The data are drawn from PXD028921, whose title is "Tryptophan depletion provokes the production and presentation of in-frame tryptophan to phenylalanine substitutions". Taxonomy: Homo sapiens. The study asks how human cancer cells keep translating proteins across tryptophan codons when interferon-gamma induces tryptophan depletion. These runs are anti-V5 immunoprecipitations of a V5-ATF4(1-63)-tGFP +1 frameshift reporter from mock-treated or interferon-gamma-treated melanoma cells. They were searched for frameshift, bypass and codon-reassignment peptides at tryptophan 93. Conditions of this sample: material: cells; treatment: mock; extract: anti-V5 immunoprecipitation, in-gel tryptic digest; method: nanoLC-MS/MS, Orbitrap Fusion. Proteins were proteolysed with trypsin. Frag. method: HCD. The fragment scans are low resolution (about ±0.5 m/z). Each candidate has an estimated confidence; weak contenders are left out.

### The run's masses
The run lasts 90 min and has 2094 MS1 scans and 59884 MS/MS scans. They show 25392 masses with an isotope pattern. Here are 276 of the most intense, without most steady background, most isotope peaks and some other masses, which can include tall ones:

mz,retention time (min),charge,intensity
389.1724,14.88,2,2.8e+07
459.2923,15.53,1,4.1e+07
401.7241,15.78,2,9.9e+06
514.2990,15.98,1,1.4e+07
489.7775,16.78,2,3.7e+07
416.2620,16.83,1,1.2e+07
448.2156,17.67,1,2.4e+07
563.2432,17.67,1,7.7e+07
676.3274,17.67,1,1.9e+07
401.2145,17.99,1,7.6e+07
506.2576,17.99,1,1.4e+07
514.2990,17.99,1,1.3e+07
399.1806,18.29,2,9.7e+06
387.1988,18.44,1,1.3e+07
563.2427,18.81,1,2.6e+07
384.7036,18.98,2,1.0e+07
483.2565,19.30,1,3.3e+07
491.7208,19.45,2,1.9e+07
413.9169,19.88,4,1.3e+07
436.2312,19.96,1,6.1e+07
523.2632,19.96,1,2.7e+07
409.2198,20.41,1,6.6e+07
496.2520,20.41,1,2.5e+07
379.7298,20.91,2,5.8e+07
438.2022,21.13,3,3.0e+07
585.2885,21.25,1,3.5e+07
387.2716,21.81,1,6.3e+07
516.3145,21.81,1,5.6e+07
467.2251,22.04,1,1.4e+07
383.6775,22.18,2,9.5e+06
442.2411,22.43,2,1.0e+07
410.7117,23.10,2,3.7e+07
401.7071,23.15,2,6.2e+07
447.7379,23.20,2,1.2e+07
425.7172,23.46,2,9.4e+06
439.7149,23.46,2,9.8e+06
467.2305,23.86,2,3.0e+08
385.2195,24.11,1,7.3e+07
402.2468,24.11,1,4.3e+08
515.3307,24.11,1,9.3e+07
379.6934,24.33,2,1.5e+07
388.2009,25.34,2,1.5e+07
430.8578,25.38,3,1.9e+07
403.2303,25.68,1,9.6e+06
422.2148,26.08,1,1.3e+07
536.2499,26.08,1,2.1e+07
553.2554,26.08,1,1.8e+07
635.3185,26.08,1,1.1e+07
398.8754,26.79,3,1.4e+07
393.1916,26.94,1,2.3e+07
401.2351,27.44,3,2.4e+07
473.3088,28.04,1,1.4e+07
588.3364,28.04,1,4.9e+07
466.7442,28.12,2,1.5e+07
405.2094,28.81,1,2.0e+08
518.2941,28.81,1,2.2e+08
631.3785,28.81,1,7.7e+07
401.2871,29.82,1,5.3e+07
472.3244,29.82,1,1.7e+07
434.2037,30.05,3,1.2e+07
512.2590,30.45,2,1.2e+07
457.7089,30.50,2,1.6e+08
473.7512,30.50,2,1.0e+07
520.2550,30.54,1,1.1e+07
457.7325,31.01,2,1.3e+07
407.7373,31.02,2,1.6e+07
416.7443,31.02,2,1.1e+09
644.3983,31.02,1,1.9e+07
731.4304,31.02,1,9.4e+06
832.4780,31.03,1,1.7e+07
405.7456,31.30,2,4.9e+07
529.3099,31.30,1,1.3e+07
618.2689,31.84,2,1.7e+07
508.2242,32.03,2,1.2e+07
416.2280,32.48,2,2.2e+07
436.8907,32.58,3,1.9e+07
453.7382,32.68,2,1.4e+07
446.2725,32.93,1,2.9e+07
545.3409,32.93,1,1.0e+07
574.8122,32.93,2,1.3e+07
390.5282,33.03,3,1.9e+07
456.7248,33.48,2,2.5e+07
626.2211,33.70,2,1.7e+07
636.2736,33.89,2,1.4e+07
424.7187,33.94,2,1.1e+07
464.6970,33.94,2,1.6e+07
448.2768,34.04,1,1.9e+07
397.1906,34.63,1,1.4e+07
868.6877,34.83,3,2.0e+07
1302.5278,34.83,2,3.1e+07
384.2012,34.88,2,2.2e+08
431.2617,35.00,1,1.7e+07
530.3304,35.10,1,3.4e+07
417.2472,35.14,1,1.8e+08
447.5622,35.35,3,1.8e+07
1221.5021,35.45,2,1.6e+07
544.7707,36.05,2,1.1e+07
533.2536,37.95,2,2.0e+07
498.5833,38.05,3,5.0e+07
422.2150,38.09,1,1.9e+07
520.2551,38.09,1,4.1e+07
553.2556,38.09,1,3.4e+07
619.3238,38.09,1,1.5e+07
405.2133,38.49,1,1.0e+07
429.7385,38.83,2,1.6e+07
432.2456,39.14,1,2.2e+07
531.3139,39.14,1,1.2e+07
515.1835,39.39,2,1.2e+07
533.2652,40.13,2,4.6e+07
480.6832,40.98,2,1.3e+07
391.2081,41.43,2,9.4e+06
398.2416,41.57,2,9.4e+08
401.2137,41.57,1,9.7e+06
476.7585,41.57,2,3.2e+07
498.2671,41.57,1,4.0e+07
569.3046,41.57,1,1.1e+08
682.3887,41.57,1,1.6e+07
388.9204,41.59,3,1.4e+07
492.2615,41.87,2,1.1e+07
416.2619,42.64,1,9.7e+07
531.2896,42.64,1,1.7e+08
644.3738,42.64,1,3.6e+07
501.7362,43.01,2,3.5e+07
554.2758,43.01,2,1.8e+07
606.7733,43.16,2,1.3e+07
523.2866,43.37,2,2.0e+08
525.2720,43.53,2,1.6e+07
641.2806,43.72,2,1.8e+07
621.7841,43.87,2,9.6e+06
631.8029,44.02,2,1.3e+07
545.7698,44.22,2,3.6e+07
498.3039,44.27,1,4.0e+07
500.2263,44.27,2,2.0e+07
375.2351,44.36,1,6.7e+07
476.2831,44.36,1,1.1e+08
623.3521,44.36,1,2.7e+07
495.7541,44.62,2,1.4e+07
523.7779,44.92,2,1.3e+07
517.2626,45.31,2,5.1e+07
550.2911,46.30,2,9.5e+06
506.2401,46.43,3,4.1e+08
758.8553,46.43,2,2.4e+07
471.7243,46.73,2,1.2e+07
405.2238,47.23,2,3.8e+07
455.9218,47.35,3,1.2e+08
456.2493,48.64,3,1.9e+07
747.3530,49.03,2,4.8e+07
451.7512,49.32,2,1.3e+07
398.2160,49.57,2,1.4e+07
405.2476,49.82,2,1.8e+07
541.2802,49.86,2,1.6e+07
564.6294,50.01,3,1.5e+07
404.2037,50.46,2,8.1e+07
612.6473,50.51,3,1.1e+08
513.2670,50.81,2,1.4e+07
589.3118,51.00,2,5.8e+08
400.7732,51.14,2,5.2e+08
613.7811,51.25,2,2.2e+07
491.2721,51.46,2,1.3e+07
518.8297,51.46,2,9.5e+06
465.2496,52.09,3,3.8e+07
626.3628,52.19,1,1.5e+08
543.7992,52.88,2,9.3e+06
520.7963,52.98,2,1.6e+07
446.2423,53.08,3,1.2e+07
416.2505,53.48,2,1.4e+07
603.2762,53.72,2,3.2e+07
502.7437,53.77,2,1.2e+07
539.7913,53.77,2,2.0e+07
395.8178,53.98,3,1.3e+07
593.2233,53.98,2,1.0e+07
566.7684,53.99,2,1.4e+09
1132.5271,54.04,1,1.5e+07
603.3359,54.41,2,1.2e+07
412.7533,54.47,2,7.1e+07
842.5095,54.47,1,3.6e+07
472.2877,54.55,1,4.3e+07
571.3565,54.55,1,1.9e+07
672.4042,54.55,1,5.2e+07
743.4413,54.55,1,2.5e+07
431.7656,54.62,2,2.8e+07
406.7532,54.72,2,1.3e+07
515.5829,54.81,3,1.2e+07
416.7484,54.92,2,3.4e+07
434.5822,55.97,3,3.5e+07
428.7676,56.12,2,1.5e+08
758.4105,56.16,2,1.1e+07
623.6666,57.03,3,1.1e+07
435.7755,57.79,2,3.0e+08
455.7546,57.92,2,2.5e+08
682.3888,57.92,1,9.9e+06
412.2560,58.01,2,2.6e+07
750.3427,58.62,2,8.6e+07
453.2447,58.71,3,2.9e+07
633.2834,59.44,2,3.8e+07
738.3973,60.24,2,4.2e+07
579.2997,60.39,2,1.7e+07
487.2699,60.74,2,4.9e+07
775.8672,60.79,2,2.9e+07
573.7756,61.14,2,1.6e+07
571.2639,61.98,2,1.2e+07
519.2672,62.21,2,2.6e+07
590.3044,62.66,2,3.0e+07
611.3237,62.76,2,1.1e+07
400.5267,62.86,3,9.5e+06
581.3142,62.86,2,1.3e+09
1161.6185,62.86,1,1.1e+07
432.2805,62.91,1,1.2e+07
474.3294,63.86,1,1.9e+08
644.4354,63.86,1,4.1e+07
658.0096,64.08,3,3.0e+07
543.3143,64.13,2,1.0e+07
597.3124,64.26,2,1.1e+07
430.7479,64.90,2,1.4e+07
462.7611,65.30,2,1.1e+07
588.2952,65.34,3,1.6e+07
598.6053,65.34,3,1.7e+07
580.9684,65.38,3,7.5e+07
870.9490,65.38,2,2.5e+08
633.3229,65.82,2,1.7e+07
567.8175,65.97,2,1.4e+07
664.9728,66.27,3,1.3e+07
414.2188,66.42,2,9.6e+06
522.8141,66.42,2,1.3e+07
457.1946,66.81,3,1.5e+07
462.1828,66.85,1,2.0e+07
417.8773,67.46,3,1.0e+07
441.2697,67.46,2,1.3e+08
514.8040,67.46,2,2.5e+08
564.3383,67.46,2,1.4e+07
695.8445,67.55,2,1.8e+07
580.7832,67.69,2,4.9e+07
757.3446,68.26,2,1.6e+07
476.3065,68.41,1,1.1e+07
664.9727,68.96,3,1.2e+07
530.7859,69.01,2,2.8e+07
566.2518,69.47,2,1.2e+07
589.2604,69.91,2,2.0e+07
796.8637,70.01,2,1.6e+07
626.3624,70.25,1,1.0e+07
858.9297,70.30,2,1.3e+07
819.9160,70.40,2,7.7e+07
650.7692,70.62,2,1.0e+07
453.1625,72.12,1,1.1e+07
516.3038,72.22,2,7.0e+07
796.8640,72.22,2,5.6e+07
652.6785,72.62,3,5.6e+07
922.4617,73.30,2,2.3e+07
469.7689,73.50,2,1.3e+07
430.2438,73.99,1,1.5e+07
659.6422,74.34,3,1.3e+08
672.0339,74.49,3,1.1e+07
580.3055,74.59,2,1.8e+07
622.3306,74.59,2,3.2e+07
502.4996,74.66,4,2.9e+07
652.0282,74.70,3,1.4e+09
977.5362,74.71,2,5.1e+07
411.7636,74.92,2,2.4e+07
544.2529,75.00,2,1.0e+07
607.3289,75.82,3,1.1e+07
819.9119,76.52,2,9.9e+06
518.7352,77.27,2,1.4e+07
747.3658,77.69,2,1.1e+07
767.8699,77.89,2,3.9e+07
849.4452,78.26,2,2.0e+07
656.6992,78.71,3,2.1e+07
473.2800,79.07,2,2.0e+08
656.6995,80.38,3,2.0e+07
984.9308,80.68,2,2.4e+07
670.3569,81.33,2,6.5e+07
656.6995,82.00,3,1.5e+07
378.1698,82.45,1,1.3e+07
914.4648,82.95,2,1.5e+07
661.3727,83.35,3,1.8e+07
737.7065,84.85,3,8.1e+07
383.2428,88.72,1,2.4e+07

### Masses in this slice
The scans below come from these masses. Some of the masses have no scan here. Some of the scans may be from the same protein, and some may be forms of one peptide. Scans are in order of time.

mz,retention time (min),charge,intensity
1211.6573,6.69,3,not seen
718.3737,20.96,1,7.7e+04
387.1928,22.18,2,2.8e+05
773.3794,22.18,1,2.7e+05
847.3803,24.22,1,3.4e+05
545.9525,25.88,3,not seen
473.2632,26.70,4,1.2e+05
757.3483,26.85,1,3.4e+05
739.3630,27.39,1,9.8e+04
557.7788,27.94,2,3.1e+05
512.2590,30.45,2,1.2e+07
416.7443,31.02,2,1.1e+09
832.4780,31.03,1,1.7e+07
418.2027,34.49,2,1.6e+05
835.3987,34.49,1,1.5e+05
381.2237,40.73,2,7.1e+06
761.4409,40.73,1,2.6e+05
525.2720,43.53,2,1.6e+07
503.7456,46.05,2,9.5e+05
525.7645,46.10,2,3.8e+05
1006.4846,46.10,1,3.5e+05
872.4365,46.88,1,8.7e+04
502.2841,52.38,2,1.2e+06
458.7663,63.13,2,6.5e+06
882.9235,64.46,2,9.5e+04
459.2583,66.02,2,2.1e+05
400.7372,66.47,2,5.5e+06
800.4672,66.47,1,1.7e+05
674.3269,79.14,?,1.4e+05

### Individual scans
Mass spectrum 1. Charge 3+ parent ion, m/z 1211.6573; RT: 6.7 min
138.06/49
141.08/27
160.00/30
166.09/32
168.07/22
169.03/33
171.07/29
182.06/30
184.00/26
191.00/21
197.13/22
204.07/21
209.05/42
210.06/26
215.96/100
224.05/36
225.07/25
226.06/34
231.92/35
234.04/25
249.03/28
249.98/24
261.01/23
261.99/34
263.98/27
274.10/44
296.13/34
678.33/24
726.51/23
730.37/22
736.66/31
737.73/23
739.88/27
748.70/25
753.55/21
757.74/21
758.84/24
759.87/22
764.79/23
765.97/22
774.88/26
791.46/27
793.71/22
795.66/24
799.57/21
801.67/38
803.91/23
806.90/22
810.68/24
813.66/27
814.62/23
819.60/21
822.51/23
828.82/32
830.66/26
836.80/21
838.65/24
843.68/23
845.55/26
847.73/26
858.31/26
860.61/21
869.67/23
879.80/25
Top candidate: not identified

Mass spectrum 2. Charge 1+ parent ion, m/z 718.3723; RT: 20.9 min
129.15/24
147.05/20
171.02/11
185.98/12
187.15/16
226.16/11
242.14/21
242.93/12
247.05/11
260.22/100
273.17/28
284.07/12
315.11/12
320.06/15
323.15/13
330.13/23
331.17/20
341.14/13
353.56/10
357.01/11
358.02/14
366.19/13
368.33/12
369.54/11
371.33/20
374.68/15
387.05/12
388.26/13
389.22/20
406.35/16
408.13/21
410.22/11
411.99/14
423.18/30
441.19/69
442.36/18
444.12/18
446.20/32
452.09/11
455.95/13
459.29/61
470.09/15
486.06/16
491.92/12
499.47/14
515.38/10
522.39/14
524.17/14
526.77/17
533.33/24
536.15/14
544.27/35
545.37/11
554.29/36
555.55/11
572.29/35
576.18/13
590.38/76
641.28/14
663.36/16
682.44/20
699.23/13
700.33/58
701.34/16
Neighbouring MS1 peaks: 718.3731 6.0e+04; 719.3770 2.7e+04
Top candidate: GAGSGELK
Probability: 99%
Ion assignments: 129.15 is y1-H2O or b2, 147.05 is y1, 260.22 is y2, 273.17 is b4, 330.13 is b5, 389.22 is y3, 441.19 is b6-H2O, 442.36 is b6-H2O isotope, 446.20 is y4, 459.29 is b6, 533.33 is y5, 544.27 is a7, 554.29 is b7-H2O, 572.29 is b7, 590.38 is y6, 700.33 is precursor-H2O

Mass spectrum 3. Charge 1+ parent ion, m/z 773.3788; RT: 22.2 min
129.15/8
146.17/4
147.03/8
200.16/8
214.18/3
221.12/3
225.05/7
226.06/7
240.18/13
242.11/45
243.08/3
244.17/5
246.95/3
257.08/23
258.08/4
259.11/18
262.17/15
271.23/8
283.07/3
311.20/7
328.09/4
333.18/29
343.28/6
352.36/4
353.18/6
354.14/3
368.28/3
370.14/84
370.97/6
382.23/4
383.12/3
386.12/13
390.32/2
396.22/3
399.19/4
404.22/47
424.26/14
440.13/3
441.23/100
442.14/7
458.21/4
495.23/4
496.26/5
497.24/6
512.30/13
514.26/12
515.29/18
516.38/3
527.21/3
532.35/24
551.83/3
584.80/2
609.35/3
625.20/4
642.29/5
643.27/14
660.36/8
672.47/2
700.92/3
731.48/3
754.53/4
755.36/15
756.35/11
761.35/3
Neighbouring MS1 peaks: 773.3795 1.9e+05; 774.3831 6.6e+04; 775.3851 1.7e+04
Top candidate: (ac)-AQQAADK
Probability: 99%
Ion assignments: 147.03 is y1, 242.11 is b2, 262.17 is y2, 333.18 is y3, 370.14 is b3, 370.97 is b3 isotope, 386.12 is y4-H2O, 404.22 is y4, 441.23 is b4, 442.14 is b4 isotope, 512.30 is b5, 514.26 is y5-H2O, 515.29 is y5-NH3, 516.38 is y5-NH3 isotope, 532.35 is y5, 643.27 is y6-NH3, 660.36 is y6, 755.36 is precursor-H2O

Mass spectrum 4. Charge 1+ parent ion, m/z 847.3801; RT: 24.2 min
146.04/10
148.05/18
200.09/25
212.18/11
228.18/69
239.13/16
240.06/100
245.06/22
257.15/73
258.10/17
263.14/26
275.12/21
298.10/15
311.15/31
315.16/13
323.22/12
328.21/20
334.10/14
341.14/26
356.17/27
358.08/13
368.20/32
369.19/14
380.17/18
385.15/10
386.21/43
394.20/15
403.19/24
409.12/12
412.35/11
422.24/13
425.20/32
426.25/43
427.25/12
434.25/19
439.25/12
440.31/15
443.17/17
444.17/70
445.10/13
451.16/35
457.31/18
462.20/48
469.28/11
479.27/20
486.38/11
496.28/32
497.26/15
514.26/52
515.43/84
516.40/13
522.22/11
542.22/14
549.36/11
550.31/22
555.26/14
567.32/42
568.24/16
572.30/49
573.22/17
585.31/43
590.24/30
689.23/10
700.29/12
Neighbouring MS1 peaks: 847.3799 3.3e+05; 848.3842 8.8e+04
Top candidate: GTVQQADE
Probability: 99%
Ion assignments: 148.05 is y1, 240.06 is b3-H2O, 245.06 is y2-H2O, 263.14 is y2, 334.10 is y3, 368.20 is b4-H2O, 386.21 is b4, 444.17 is y4-H2O, 445.10 is y4-H2O isotope, 462.20 is y4, 496.28 is b5-H2O, 514.26 is b5, 567.32 is b6-H2O, 568.24 is b6-H2O isotope, 585.31 is b6, 590.24 is y5, 689.23 is y6, 700.29 is b7

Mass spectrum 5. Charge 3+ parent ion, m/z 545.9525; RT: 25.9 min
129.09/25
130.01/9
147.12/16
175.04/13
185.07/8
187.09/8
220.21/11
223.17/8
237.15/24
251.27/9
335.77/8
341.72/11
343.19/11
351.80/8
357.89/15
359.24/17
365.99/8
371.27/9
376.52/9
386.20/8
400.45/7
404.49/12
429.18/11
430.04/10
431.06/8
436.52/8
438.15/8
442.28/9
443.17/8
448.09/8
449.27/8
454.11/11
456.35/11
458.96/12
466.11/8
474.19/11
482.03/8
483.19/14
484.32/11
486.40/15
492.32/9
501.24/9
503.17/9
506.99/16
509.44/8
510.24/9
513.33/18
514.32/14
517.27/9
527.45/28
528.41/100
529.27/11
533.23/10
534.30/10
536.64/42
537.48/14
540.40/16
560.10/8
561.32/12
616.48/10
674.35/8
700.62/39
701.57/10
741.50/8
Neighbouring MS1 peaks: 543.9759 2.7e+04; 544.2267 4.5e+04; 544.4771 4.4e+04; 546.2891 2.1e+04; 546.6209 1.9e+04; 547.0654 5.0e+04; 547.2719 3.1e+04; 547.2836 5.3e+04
Top candidate: VHGPGIQSGTTN(deam)KPNK
Probability: 50%
Alternatives: VHGPGIQSGTTNKPN(deam)K 25%; VHGPGIQ(deam)SGTTNKPNK 20%
Ion assignments (first sequence): 129.09 is y1-H2O, 147.12 is y1, 237.15 is b2, 351.80 is y6++, 474.19 is y9++, 486.40 is y4, 561.32 is b6, 700.62 is y14++

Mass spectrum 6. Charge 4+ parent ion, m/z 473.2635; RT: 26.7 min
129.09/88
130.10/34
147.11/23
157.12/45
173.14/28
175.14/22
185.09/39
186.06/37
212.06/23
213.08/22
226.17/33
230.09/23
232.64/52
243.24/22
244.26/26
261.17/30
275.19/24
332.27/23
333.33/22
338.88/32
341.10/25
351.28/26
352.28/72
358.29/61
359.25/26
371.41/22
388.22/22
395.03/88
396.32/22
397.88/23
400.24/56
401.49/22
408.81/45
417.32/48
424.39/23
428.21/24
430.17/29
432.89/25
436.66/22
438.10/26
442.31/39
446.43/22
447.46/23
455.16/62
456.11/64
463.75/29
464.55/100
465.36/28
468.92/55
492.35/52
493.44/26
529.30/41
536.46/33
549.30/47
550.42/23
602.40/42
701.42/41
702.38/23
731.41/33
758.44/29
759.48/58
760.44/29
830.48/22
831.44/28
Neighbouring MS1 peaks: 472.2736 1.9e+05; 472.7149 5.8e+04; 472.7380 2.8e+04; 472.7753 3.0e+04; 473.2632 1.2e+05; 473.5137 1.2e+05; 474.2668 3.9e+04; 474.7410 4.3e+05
Top candidate: VRVHGPGIQSGTTNKPNK
Probability: 99%
Ion assignments: 147.11 is y1, 243.24 is y2-H2O, 261.17 is y2, 275.19 is b5++, 351.28 is y6++, 352.28 is b7++, 358.29 is y3, 408.81 is b8++, 468.92 is precursor-H2O++++, 492.35 is b4, 549.30 is b5, 550.42 is b5 isotope, 701.42 is y6, 702.38 is y6 isotope

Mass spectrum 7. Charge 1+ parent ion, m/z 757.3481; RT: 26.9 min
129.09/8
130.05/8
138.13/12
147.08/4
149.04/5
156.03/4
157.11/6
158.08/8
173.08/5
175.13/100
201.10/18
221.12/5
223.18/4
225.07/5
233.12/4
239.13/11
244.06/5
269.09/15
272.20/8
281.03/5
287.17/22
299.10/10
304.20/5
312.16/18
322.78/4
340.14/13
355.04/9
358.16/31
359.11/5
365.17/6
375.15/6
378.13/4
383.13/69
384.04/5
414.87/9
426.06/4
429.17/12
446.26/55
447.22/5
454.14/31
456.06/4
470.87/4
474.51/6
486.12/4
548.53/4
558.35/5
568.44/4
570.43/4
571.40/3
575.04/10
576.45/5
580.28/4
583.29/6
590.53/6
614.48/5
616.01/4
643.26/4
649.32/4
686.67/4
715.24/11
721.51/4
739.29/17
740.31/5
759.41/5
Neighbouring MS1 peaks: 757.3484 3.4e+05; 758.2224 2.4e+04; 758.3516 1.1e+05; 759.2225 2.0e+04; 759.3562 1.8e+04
Top candidate: (pyro)-QAEAAER
Probability: 99%
Ion assignments: 158.08 is y1-NH3, 175.13 is y1, 287.17 is y2-NH3, 312.16 is b3, 358.16 is y3-NH3, 359.11 is y3-NH3 isotope, 383.13 is b4, 384.04 is b4 isotope, 429.17 is y4-NH3, 446.26 is y4, 447.22 is y4 isotope, 454.14 is b5, 739.29 is precursor-H2O

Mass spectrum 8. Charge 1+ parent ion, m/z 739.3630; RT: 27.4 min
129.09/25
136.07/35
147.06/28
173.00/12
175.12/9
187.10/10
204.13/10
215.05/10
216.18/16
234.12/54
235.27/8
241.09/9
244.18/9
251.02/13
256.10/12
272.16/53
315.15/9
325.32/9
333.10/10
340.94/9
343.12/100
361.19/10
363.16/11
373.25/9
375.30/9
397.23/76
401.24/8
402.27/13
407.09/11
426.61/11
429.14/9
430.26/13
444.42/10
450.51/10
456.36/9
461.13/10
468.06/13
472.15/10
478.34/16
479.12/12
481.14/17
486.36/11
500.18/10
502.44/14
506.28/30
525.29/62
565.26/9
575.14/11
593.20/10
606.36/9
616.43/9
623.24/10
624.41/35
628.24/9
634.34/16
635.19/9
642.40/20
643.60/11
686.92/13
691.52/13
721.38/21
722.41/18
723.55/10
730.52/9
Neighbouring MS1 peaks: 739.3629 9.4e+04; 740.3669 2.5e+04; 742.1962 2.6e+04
Top candidate: DVGAYSK
Probability: 99%
Ion assignments: 129.09 is y1-H2O, 136.07 is immonium Y, 147.06 is y1, 187.10 is a2, 215.05 is b2, 216.18 is y2-H2O, 234.12 is y2, 244.18 is a3, 272.16 is b3, 315.15 is a4, 343.12 is b4, 397.23 is y3, 506.28 is b5, 525.29 is y5, 565.26 is a6, 593.20 is b6, 606.36 is y6-H2O, 624.41 is y6, 721.38 is precursor-H2O

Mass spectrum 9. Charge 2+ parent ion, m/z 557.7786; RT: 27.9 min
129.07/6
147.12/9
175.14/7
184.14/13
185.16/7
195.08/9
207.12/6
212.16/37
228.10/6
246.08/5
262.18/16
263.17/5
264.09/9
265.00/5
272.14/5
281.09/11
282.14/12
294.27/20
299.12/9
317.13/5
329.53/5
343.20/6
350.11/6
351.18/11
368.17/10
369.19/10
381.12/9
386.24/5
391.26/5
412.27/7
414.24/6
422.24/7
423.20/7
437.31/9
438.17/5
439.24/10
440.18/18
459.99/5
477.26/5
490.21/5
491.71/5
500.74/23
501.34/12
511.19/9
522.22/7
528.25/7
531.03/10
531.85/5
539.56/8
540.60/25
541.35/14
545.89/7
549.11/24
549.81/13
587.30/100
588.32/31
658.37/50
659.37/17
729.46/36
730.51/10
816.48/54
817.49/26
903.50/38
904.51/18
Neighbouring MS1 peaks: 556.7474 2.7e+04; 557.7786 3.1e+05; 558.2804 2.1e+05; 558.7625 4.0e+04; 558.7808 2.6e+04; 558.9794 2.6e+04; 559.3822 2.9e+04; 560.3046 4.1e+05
Top candidate: NPSSAAPVQ(deam)SR
Probability: 98%
Ion assignments: 175.14 is y1, 184.14 is a2, 195.08 is b2-NH3, 212.16 is b2, 262.18 is y2, 281.09 is b3-H2O, 282.14 is b3-NH3, 294.27 is y5++, 299.12 is b3, 368.17 is b4-H2O, 369.19 is b4-NH3, 386.24 is b4, 391.26 is y3, 439.24 is b5-H2O, 440.18 is b5-NH3, 490.21 is y4, 500.74 is y10++, 511.19 is b6-NH3, 528.25 is b6, 549.11 is precursor-H2O++, 587.30 is y5, 588.32 is y5 isotope, 658.37 is y6, 659.37 is y6 isotope, 729.46 is y7, 730.51 is y7 isotope, 816.48 is y8, 817.49 is y8 isotope, 903.50 is y9, 904.51 is y9 isotope

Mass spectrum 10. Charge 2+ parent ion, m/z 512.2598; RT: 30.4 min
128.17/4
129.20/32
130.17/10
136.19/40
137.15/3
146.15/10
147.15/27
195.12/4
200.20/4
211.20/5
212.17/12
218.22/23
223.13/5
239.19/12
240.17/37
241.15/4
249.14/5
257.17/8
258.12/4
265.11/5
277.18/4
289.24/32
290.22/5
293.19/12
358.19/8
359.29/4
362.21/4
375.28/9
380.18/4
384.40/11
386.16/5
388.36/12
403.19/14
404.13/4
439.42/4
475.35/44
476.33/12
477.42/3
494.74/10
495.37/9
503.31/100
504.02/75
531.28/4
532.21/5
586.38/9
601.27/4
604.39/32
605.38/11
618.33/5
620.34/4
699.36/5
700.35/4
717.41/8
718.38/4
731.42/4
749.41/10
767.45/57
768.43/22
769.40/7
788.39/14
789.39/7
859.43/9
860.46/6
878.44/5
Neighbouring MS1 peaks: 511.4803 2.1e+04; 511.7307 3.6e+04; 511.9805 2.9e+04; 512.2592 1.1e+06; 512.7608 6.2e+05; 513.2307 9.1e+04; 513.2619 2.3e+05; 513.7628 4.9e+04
Top candidate: QQYESVAAK
Probability: 99%
Ion assignments: 129.20 is y1-H2O, 136.19 is immonium Y, 147.15 is y1, 200.20 is y2-H2O, 218.22 is y2, 239.19 is b2-H2O, 240.17 is b2-NH3, 257.17 is b2, 289.24 is y3, 375.28 is y7-H2O++, 384.40 is y7++, 388.36 is y4, 403.19 is b3-NH3, 404.13 is b3-NH3 isotope, 475.35 is y5, 476.33 is y5 isotope, 503.31 is precursor-H2O++, 531.28 is b4-H2O, 532.21 is b4-NH3, 586.38 is y6-H2O, 604.39 is y6, 605.38 is y6 isotope, 618.33 is b5-H2O, 717.41 is b6-H2O, 749.41 is y7-H2O, 767.45 is y7, 768.43 is y7 isotope, 788.39 is b7-H2O, 859.43 is b8-H2O, 878.44 is y8-NH3

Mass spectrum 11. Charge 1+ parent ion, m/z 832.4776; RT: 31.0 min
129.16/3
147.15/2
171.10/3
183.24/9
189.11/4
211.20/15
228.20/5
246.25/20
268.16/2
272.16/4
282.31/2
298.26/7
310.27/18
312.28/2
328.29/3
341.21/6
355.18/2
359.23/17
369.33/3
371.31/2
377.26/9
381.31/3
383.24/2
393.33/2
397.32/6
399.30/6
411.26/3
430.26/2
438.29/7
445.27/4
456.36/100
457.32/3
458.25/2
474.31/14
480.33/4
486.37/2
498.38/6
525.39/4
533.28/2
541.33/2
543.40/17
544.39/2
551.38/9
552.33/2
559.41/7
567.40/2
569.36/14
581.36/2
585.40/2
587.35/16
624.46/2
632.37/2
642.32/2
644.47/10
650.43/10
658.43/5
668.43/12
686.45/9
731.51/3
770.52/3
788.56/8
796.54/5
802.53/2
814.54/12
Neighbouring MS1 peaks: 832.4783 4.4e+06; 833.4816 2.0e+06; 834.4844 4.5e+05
Top candidate: TSTSPIVK
Probability: 99%
Ion assignments: 246.25 is y2, 359.23 is b4-H2O, 377.26 is b4, 456.36 is y4, 457.32 is y4 isotope, 474.31 is b5, 543.40 is y5, 544.39 is y5 isotope, 569.36 is b6-H2O, 587.35 is b6, 644.47 is y6, 668.43 is b7-H2O, 686.45 is b7, 814.54 is precursor-H2O

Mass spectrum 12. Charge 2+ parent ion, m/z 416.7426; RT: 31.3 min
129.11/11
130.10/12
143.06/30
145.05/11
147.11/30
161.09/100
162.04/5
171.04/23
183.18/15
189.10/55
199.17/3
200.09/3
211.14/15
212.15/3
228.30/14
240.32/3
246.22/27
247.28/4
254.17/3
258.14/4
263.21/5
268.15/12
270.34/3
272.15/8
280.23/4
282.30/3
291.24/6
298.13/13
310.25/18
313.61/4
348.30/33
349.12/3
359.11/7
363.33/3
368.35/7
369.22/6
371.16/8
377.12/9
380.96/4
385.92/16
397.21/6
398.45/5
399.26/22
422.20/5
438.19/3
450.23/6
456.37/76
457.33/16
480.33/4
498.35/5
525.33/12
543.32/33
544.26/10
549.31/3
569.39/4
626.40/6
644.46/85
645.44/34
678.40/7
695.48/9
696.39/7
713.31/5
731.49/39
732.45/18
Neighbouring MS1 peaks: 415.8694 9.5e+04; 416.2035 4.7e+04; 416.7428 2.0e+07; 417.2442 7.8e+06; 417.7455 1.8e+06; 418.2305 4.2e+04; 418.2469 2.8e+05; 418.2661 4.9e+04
Same neutral mass as scan 11, in a different charge state and at about the same time. Shared peaks include that scan's b4, y2, y4, y5 and y6.
Top candidate: TSTSPIVK
Probability: 99%
Ion assignments: 129.11 is y1-H2O, 130.10 is y1-NH3, 147.11 is y1, 161.09 is a2, 171.04 is b2-H2O, 189.10 is b2, 228.30 is y2-H2O, 246.22 is y2, 272.15 is b3-H2O, 377.12 is b4, 456.37 is y4, 457.33 is y4 isotope, 525.33 is y5-H2O, 543.32 is y5, 544.26 is y5 isotope, 569.39 is b6-H2O, 626.40 is y6-H2O, 644.46 is y6, 645.44 is y6 isotope, 731.49 is y7, 732.45 is y7 isotope

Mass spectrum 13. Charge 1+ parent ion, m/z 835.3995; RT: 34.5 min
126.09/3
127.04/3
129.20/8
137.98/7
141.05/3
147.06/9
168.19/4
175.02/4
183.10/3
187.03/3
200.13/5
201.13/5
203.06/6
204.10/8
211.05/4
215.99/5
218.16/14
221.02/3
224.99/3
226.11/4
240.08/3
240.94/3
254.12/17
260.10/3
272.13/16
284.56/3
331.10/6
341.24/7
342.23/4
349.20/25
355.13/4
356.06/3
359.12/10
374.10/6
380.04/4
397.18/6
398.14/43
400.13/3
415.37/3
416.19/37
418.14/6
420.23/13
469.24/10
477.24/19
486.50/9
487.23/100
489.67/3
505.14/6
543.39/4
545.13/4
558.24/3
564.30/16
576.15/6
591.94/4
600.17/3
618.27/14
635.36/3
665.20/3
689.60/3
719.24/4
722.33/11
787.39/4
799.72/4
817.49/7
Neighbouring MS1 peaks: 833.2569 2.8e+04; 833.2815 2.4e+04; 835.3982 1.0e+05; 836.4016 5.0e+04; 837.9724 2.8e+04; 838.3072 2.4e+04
Top candidate: (ac)-ASASGAMAK
Probability: 99%
Ion assignments: 147.06 is y1, 218.16 is y2, 272.13 is b3, 349.20 is y3, 359.12 is b4, 398.14 is b5-H2O, 416.19 is b5, 420.23 is y4, 469.24 is b6-H2O, 477.24 is y5, 487.23 is b6, 564.30 is y6, 618.27 is b7, 722.33 is y8

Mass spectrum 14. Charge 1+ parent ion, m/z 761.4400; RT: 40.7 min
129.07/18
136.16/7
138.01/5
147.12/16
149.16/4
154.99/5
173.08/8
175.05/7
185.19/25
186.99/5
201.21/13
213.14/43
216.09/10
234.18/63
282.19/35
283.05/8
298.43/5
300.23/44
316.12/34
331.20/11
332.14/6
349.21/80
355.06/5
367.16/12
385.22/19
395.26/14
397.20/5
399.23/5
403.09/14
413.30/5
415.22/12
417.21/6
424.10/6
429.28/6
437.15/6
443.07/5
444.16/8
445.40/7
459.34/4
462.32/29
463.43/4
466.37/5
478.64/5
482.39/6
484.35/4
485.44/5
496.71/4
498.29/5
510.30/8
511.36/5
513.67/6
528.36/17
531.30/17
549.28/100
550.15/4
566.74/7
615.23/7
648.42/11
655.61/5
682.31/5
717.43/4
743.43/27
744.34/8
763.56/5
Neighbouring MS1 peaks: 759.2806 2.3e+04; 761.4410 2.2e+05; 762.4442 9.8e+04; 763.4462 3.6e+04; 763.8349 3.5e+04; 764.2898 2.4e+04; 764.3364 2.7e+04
Top candidate: LVSIDSK
Probability: 99%
Ion assignments: 129.07 is y1-H2O, 147.12 is y1, 185.19 is a2, 213.14 is b2, 216.09 is y2-H2O, 234.18 is y2, 282.19 is b3-H2O, 300.23 is b3, 331.20 is y3-H2O, 349.21 is y3, 385.22 is a4, 395.26 is b4-H2O, 462.32 is y4, 463.43 is y4 isotope, 510.30 is b5-H2O, 528.36 is b5, 531.30 is y5-H2O, 549.28 is y5, 550.15 is y5 isotope, 648.42 is y6, 743.43 is precursor-H2O

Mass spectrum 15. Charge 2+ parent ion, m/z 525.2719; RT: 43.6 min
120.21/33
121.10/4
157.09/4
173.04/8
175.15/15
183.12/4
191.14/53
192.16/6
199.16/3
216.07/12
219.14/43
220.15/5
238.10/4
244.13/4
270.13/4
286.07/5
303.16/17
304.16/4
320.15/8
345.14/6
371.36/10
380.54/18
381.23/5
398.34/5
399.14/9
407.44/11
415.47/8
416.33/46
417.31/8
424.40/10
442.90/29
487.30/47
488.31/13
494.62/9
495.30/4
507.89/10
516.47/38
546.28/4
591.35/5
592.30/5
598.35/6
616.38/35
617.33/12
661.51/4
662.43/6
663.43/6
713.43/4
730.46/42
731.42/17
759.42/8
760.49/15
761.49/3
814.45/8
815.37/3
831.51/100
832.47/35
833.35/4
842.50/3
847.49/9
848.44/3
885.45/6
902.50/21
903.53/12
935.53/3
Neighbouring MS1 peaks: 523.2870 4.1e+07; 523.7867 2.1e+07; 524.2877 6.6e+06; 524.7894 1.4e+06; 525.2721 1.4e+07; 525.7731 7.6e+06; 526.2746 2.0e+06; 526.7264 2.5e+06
Top candidate: FATNEAIQR
Probability: 99%
Ion assignments: 157.09 is y1-H2O, 175.15 is y1, 191.14 is a2, 219.14 is b2, 303.16 is y2, 320.15 is b3, 398.34 is y3-H2O, 407.44 is y7-H2O++, 416.33 is y3, 442.90 is y8-H2O++, 487.30 is y4, 488.31 is y4 isotope, 516.47 is precursor-H2O++, 546.28 is b5-NH3, 598.35 is y5-H2O, 616.38 is y5, 713.43 is y6-NH3, 730.46 is y6, 731.42 is y6 isotope, 814.45 is y7-NH3, 815.37 is y7-NH3 isotope, 831.51 is y7, 832.47 is y7 isotope, 847.49 is a8, 885.45 is y8-NH3, 902.50 is y8, 903.53 is y8 isotope

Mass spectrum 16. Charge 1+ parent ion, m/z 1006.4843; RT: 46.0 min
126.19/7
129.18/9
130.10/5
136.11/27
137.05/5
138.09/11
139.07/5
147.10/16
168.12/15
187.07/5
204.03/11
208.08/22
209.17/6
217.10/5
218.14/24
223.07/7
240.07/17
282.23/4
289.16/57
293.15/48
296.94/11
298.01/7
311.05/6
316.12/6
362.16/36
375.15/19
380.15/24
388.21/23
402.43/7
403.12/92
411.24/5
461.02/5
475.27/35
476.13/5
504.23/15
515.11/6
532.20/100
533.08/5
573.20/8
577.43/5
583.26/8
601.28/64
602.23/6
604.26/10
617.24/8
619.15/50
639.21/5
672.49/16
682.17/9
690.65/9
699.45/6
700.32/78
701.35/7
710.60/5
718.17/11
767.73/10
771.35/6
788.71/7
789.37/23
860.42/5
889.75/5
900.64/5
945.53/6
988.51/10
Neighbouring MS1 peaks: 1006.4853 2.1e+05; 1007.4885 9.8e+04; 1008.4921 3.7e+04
Relative to scan 10, this peptide measures about 17.03 Da lighter. The peaks in common include scan 10's y1, y2, y3, y4, y5 and y6. Moved by the same mass: that scan's b2 to 240.07.
Top candidate: (pyro)-QQYESVAAK
Probability: 99%
Ion assignments: 129.18 is y1-H2O, 147.10 is y1, 218.14 is y2, 240.07 is b2, 289.16 is y3, 375.15 is a3, 388.21 is y4, 403.12 is b3, 475.27 is y5, 476.13 is y5 isotope, 504.23 is a4, 532.20 is b4, 533.08 is b4 isotope, 601.28 is b5-H2O, 602.23 is b5-H2O isotope, 604.26 is y6, 619.15 is b5, 700.32 is b6-H2O, 701.35 is b6-H2O isotope, 718.17 is b6, 771.35 is b7-H2O, 789.37 is b7, 988.51 is precursor-H2O

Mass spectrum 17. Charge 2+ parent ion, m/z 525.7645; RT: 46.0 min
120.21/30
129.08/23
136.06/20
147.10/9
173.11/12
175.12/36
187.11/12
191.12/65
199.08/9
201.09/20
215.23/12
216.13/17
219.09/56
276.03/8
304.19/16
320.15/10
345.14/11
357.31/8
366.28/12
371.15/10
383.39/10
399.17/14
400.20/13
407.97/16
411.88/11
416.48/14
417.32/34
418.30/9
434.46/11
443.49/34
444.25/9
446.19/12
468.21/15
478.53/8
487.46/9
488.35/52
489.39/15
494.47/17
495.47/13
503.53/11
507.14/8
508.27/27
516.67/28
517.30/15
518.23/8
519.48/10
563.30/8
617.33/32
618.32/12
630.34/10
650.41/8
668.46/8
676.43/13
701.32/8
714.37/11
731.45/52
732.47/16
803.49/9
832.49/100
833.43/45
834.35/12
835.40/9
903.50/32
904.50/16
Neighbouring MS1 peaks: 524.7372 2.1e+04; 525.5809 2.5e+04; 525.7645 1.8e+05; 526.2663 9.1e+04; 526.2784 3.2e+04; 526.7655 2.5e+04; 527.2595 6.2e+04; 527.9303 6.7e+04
Relative to scan 15, this peptide measures about 0.99 Da heavier. Recurring here: that scan's b2, b3 and y1.
Top candidate: FATNEAIQ(deam)R
Probability: 99%
Ion assignments: 175.12 is y1, 191.12 is a2, 201.09 is b2-H2O, 219.09 is b2, 304.19 is y2, 320.15 is b3, 357.31 is y6-H2O++, 366.28 is y6++, 417.32 is y3, 418.30 is y3 isotope, 488.35 is y4, 489.39 is y4 isotope, 563.30 is b5, 617.33 is y5, 618.32 is y5 isotope, 714.37 is y6-NH3, 731.45 is y6, 732.47 is y6 isotope, 832.49 is y7, 833.43 is y7 isotope, 903.50 is y8, 904.50 is y8 isotope

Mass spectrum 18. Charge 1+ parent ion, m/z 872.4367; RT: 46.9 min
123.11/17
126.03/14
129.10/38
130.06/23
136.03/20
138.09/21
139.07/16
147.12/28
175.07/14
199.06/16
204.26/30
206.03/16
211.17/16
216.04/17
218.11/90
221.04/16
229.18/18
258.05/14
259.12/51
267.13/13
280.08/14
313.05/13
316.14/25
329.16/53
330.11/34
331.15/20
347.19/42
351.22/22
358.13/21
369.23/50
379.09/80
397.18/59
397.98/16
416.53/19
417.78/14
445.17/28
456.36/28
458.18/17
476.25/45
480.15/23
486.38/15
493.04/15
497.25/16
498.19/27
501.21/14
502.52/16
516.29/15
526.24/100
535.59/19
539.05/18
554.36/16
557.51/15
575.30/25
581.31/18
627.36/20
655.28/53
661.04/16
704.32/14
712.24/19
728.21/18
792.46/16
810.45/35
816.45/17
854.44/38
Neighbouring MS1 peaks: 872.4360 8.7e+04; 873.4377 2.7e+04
Top candidate: (pyro)-QVSVEEAK
Probability: 99%
Ion assignments: 129.10 is y1-H2O, 147.12 is y1, 211.17 is b2, 218.11 is y2, 329.16 is y3-H2O, 347.19 is y3, 369.23 is a4, 379.09 is b4-H2O, 397.18 is b4, 397.98 is b4 isotope, 458.18 is y4-H2O, 476.25 is y4, 526.24 is b5, 575.30 is y5, 655.28 is b6, 854.44 is precursor-H2O

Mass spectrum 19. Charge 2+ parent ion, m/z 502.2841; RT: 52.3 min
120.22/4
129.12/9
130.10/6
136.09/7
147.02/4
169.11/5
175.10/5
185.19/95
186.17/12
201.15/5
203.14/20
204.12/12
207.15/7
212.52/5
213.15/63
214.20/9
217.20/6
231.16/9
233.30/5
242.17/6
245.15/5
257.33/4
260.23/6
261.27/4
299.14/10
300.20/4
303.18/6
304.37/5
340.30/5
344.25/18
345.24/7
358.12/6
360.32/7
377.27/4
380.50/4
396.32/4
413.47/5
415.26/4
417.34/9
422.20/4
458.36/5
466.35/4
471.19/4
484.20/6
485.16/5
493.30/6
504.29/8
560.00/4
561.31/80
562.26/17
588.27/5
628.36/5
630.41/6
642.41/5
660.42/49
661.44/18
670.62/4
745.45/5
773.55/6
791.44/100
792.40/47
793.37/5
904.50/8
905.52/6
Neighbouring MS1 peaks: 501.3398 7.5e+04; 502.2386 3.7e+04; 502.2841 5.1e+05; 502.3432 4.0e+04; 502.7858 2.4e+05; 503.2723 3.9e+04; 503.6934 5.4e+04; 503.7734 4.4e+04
Top candidate: VIMVGSGGVGK
Probability: 99%
Ion assignments: 129.12 is y1-H2O, 185.19 is a2, 204.12 is y2, 213.15 is b2, 303.18 is y3, 344.25 is b3, 360.32 is y4, 415.26 is a4, 417.34 is y5, 493.30 is precursor-H2O++, 504.29 is y6, 561.31 is y7, 562.26 is y7 isotope, 642.41 is y8-H2O, 660.42 is y8, 661.44 is y8 isotope, 791.44 is y9, 792.40 is y9 isotope, 904.50 is y10, 905.52 is y10 isotope

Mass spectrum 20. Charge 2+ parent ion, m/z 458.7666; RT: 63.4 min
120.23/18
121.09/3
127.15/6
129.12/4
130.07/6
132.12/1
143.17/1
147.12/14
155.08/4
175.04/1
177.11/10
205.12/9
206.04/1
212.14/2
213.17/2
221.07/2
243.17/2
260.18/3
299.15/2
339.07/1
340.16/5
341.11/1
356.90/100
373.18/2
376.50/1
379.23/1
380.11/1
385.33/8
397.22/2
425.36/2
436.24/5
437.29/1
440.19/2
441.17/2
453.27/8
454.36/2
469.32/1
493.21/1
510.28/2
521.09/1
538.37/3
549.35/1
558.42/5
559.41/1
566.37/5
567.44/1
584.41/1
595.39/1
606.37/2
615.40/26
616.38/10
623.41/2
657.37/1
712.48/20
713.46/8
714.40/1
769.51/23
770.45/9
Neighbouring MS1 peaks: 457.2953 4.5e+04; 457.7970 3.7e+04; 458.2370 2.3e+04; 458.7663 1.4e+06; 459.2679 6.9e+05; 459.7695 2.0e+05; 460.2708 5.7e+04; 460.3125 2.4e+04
Top candidate: FGPGGQLIK
Probability: 99%
Ion assignments: 129.12 is y1-H2O, 130.07 is y1-NH3, 147.12 is y1, 177.11 is a2, 205.12 is b2, 260.18 is y2, 356.90 is y7++, 373.18 is y3, 385.33 is y8++, 558.42 is y5, 559.41 is y5 isotope, 615.40 is y6, 616.38 is y6 isotope, 712.48 is y7, 713.46 is y7 isotope, 769.51 is y8, 770.45 is b8

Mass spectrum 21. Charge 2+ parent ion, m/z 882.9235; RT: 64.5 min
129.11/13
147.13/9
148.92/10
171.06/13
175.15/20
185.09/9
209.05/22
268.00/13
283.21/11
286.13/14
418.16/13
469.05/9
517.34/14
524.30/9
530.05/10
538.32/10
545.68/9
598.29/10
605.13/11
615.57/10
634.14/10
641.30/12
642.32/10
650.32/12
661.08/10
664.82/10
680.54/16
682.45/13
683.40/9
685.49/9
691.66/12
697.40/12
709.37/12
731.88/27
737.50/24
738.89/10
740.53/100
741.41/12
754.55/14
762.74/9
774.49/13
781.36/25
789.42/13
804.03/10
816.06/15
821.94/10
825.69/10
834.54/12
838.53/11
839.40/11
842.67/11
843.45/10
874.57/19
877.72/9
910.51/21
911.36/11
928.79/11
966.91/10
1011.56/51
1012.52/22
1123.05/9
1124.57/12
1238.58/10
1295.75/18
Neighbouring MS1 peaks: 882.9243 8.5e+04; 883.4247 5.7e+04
Top candidate: VAN(deam)PSGNLTETYVQDR
Probability: 99%
Ion assignments: 171.06 is b2, 175.15 is y1, 286.13 is b3, 418.16 is y3, 517.34 is y4, 641.30 is b7, 680.54 is y5, 737.50 is b8-NH3, 740.53 is y13++, 754.55 is b8, 781.36 is y6, 838.53 is b9-NH3, 910.51 is y7, 911.36 is y7 isotope, 1011.56 is y8, 1012.52 is y8 isotope, 1124.57 is y9, 1238.58 is y10, 1295.75 is y11

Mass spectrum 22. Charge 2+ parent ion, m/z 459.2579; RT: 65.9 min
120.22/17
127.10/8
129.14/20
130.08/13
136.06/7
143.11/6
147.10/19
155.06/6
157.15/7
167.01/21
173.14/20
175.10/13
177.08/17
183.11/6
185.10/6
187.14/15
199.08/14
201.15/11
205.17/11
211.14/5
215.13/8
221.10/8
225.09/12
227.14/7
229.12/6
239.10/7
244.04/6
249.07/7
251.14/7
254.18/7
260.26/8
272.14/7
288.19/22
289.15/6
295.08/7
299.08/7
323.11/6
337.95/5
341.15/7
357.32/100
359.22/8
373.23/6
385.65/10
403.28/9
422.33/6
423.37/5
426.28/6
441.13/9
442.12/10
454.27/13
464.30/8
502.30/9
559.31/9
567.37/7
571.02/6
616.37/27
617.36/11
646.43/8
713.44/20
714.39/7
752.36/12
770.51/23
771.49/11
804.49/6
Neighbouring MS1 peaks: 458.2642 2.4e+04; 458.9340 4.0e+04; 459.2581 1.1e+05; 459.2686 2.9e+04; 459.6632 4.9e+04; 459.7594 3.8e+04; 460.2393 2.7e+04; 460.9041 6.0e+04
Compared with scan 20, the neutral mass is about 0.98 Da heavier. The peaks in common include that scan's b2, y1, y2, y3 and y7++.
Top candidate: FGPGGQ(deam)LIK
Probability: 98%
Ion assignments: 129.14 is y1-H2O, 147.10 is y1, 177.08 is a2, 187.14 is b2-H2O, 205.17 is b2, 260.26 is y2, 341.15 is b4-H2O, 357.32 is y7++, 359.22 is b4, 373.23 is y3, 502.30 is y4, 559.31 is y5, 616.37 is y6, 617.36 is y6 isotope, 713.44 is y7, 714.39 is y7 isotope, 770.51 is y8

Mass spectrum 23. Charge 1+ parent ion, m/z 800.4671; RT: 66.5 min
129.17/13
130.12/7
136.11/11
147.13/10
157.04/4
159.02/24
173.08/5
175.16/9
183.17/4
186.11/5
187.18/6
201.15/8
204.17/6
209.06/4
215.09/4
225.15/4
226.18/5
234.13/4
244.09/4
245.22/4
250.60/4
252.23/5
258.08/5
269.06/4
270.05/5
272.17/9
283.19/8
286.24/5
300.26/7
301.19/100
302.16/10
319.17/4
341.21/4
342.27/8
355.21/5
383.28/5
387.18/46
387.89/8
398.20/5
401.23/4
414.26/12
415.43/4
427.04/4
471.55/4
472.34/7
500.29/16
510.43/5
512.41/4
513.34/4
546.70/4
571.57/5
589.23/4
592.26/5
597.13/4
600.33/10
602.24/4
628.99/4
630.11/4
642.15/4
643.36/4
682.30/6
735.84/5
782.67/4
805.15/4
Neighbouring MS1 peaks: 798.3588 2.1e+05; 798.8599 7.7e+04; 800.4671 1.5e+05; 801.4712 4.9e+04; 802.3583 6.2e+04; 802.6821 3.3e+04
Top candidate: TVWLPGK
Probability: 98%
Ion assignments: 129.17 is y1-H2O, 147.13 is y1, 301.19 is y3, 387.18 is b3, 414.26 is y4, 415.43 is y4 isotope, 500.29 is b4, 600.33 is y5

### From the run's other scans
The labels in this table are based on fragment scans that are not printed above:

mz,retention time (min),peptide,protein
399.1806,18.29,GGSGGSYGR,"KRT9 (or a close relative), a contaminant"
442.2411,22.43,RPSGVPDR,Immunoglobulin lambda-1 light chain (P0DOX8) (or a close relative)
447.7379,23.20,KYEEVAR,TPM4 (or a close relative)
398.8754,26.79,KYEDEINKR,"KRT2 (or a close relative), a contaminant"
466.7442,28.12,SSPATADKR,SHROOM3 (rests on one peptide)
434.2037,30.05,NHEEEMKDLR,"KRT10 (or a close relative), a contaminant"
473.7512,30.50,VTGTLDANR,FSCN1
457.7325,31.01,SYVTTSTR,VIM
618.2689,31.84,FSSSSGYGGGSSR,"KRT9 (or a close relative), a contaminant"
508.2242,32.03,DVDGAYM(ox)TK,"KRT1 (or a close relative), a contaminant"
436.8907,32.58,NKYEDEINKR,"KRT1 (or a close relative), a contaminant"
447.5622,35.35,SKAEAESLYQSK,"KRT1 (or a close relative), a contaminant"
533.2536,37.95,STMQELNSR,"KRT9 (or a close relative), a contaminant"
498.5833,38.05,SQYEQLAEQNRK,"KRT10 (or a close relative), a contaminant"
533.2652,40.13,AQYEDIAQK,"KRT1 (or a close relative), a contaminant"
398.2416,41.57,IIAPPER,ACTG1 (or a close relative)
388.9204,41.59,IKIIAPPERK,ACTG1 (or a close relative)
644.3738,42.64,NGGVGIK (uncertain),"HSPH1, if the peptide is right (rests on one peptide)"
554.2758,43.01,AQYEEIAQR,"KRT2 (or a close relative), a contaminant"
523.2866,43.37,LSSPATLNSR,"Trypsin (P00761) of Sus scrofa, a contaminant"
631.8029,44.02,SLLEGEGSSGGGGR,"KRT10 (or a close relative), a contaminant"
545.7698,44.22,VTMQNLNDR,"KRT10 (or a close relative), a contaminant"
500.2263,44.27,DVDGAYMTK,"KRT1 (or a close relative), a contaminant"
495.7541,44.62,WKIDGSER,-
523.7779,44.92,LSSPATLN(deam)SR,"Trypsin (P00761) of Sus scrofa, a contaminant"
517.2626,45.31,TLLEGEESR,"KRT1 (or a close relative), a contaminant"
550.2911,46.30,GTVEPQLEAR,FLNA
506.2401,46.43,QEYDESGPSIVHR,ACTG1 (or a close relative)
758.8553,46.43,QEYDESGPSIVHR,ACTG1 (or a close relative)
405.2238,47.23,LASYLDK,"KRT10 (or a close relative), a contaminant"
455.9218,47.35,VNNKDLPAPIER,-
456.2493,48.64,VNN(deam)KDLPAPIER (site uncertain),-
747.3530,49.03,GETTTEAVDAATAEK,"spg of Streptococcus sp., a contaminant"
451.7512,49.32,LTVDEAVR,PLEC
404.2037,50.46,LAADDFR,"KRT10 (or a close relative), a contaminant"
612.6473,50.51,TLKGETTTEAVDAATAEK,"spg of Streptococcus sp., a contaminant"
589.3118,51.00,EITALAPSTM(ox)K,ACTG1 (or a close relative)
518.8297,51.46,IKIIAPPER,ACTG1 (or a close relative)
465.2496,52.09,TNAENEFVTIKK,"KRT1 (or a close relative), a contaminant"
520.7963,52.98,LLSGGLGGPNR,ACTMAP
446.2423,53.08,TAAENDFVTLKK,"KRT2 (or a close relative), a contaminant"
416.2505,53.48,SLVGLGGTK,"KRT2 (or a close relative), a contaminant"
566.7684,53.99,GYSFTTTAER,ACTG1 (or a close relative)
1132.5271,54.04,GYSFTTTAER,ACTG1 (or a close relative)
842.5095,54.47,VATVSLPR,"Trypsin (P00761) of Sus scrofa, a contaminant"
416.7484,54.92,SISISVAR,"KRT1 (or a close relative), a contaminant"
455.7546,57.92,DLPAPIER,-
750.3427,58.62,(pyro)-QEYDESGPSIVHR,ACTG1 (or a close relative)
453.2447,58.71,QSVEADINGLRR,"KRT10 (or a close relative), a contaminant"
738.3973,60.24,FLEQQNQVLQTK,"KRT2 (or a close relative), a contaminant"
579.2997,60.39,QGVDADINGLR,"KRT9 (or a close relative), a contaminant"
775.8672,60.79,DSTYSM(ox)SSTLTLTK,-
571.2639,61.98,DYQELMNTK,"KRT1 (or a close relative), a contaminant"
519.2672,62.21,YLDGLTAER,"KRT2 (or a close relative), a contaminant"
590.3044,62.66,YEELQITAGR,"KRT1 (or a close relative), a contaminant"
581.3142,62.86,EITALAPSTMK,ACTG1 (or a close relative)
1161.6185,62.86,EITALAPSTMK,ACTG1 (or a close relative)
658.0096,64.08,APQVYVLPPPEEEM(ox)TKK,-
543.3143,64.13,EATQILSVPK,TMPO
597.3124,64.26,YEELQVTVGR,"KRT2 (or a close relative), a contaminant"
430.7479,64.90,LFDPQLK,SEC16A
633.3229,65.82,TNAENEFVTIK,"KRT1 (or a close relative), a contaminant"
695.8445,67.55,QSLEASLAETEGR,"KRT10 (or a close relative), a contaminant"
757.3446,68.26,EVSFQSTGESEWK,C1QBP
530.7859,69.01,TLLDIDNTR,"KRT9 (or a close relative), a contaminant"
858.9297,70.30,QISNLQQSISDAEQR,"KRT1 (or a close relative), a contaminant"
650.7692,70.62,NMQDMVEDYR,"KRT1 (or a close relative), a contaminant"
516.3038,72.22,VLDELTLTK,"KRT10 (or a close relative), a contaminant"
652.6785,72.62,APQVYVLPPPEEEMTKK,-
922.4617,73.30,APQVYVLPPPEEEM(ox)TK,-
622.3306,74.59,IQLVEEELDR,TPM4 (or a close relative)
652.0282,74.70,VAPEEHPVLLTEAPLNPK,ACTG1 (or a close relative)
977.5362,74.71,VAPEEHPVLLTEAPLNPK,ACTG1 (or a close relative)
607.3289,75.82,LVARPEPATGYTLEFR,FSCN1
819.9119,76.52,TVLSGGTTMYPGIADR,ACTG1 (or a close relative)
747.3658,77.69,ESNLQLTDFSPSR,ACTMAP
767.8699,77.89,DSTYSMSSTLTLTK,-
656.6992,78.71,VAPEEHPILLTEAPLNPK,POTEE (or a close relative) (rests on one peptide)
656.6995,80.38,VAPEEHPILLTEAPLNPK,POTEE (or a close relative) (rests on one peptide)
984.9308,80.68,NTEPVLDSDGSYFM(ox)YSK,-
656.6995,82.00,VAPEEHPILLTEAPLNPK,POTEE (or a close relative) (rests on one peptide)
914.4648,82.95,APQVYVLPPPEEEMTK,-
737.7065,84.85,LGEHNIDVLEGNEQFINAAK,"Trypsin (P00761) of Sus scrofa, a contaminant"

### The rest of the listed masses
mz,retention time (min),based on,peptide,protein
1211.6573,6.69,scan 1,no label,-
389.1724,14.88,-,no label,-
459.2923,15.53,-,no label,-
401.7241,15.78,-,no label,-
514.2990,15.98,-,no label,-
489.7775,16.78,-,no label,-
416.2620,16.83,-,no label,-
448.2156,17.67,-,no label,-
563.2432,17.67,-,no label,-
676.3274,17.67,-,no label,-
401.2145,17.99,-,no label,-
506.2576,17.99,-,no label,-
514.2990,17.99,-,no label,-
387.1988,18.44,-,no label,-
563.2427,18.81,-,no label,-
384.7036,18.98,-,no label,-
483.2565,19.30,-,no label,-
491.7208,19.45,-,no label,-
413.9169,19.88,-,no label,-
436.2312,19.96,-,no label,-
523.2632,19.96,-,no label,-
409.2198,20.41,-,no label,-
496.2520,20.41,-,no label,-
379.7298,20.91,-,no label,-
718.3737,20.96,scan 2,GAGSGELK,FLNA (or a close relative)
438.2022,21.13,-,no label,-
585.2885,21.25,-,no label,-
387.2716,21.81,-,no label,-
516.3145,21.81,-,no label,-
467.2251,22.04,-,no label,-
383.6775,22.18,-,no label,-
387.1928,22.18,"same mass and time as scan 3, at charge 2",(ac)-AQQAADK,MYH9
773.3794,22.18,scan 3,(ac)-AQQAADK,MYH9
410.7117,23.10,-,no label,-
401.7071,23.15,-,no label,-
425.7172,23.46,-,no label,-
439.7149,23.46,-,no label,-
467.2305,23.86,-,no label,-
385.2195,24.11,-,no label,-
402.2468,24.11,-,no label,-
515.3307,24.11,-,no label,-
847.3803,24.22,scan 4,GTVQQADE,RPL9
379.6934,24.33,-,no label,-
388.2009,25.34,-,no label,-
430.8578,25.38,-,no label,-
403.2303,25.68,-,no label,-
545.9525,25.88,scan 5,VHGPGIQSGTTN(deam)KPNK (site uncertain),FLNA
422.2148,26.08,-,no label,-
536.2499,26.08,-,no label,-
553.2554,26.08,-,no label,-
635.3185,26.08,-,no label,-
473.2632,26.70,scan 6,VRVHGPGIQSGTTNKPNK,FLNA
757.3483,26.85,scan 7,(pyro)-QAEAAER,PLEC
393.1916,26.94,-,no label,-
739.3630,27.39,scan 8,DVGAYSK,PLEC
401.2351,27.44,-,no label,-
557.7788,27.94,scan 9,NPSSAAPVQ(deam)SR,SEC16A
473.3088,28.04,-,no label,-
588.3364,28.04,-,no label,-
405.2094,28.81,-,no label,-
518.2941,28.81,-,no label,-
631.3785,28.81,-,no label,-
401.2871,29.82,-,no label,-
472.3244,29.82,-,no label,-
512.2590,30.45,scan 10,QQYESVAAK,VIM
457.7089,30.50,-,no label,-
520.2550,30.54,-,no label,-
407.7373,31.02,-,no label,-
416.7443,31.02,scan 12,TSTSPIVK,-
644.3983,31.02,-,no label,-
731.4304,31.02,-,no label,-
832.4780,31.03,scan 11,TSTSPIVK,-
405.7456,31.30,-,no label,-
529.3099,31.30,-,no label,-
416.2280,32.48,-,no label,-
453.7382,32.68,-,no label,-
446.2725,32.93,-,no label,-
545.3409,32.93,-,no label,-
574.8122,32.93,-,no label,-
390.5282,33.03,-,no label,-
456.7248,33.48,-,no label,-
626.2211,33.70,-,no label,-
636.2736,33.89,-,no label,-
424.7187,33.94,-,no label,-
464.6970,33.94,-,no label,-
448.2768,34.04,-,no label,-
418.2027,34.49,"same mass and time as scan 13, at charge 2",(ac)-ASASGAMAK,VAPA
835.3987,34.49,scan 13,(ac)-ASASGAMAK,VAPA
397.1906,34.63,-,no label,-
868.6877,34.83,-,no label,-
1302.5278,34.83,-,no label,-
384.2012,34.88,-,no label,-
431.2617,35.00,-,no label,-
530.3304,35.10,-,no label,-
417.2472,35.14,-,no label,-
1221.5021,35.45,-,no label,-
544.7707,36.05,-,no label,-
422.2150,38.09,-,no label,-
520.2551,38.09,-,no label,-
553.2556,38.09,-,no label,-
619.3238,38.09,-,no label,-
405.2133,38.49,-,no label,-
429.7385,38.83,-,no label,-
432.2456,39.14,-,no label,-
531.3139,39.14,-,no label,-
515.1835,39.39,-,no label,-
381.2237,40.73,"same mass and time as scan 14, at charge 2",LVSIDSK,FLNA (or a close relative)
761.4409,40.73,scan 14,LVSIDSK,FLNA (or a close relative)
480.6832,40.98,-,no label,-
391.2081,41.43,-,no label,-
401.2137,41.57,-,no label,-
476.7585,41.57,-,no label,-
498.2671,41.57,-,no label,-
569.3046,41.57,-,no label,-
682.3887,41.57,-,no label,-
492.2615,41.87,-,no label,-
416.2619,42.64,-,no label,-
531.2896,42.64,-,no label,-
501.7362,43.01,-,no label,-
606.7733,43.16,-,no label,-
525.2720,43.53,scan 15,FATNEAIQR,SEC16A
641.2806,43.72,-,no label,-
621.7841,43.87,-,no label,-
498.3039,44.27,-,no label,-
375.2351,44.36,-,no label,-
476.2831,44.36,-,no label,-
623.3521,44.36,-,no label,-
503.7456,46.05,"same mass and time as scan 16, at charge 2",(pyro)-QQYESVAAK,VIM
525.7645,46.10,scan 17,FATNEAIQ(deam)R,SEC16A
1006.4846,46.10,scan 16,(pyro)-QQYESVAAK,VIM
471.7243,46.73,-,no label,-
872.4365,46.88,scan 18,(pyro)-QVSVEEAK,RALA
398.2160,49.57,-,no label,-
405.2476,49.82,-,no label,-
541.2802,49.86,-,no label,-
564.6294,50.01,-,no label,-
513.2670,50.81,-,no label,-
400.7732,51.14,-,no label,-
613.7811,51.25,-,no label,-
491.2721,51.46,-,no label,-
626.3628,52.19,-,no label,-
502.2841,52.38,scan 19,VIMVGSGGVGK,RALA (or a close relative)
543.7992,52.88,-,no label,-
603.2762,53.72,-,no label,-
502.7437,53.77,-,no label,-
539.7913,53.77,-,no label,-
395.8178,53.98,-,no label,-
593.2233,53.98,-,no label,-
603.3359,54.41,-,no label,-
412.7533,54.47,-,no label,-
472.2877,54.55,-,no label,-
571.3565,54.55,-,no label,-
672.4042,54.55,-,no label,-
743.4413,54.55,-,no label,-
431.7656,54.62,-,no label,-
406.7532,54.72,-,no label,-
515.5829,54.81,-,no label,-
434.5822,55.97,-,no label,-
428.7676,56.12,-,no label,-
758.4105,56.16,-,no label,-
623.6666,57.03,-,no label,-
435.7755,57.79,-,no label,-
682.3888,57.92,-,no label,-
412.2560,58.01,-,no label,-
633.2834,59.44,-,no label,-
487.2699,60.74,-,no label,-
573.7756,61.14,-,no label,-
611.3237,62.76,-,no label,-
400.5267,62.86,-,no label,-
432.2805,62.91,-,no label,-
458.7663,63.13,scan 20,FGPGGQLIK,SEC16A
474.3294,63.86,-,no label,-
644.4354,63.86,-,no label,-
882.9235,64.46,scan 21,VAN(deam)PSGNLTETYVQDR,FLNA
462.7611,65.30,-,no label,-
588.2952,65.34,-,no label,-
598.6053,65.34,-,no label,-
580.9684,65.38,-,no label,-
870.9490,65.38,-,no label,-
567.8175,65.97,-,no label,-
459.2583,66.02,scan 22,FGPGGQ(deam)LIK,SEC16A
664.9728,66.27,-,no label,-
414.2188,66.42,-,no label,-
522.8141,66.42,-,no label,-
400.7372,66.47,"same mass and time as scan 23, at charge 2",TVWLPGK,SEC16A
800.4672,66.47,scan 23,TVWLPGK,SEC16A
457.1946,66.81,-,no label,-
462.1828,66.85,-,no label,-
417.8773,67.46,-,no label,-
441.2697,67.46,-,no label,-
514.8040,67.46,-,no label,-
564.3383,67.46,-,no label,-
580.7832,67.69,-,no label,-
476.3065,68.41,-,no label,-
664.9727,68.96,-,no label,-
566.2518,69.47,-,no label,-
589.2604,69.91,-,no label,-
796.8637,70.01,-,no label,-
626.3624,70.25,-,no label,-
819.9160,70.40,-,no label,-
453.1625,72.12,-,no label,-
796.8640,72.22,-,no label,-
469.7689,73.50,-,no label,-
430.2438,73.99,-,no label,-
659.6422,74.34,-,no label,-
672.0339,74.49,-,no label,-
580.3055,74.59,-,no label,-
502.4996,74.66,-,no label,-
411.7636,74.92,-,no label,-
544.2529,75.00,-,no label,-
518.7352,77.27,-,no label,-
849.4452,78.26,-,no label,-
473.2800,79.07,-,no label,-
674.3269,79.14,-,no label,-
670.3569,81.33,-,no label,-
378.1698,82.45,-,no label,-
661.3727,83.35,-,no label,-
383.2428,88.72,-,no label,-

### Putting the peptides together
- Scans 2, 5, 6, 14 and 21: 5 peptides of Filamin-A (FLNA, P21333). These scans cover residues 121-127, 509-516, 1297-1312 and 1358-1375 of its 2647 residues. 2 of the peptides could also come from a close relative.
- Scans 7 and 8: 2 peptides of Plectin (PLEC, Q15149). These scans cover residues 1576-1582 and 4564-4570 of its 4684 residues.
- Scans 9, 15, 17, 20, 22 and 23: 4 peptides of Protein transport protein Sec16A (SEC16A, O15027). These scans cover residues 772-782, 1454-1462, 1566-1572 and 1774-1782 of its 2357 residues.
- Scans 18 and 19: 2 peptides of Ras-related protein Ral-A (RALA, P11233). These scans cover residues 17-27 and 136-143 of its 206 residues. 1 of the peptides could also come from a close relative.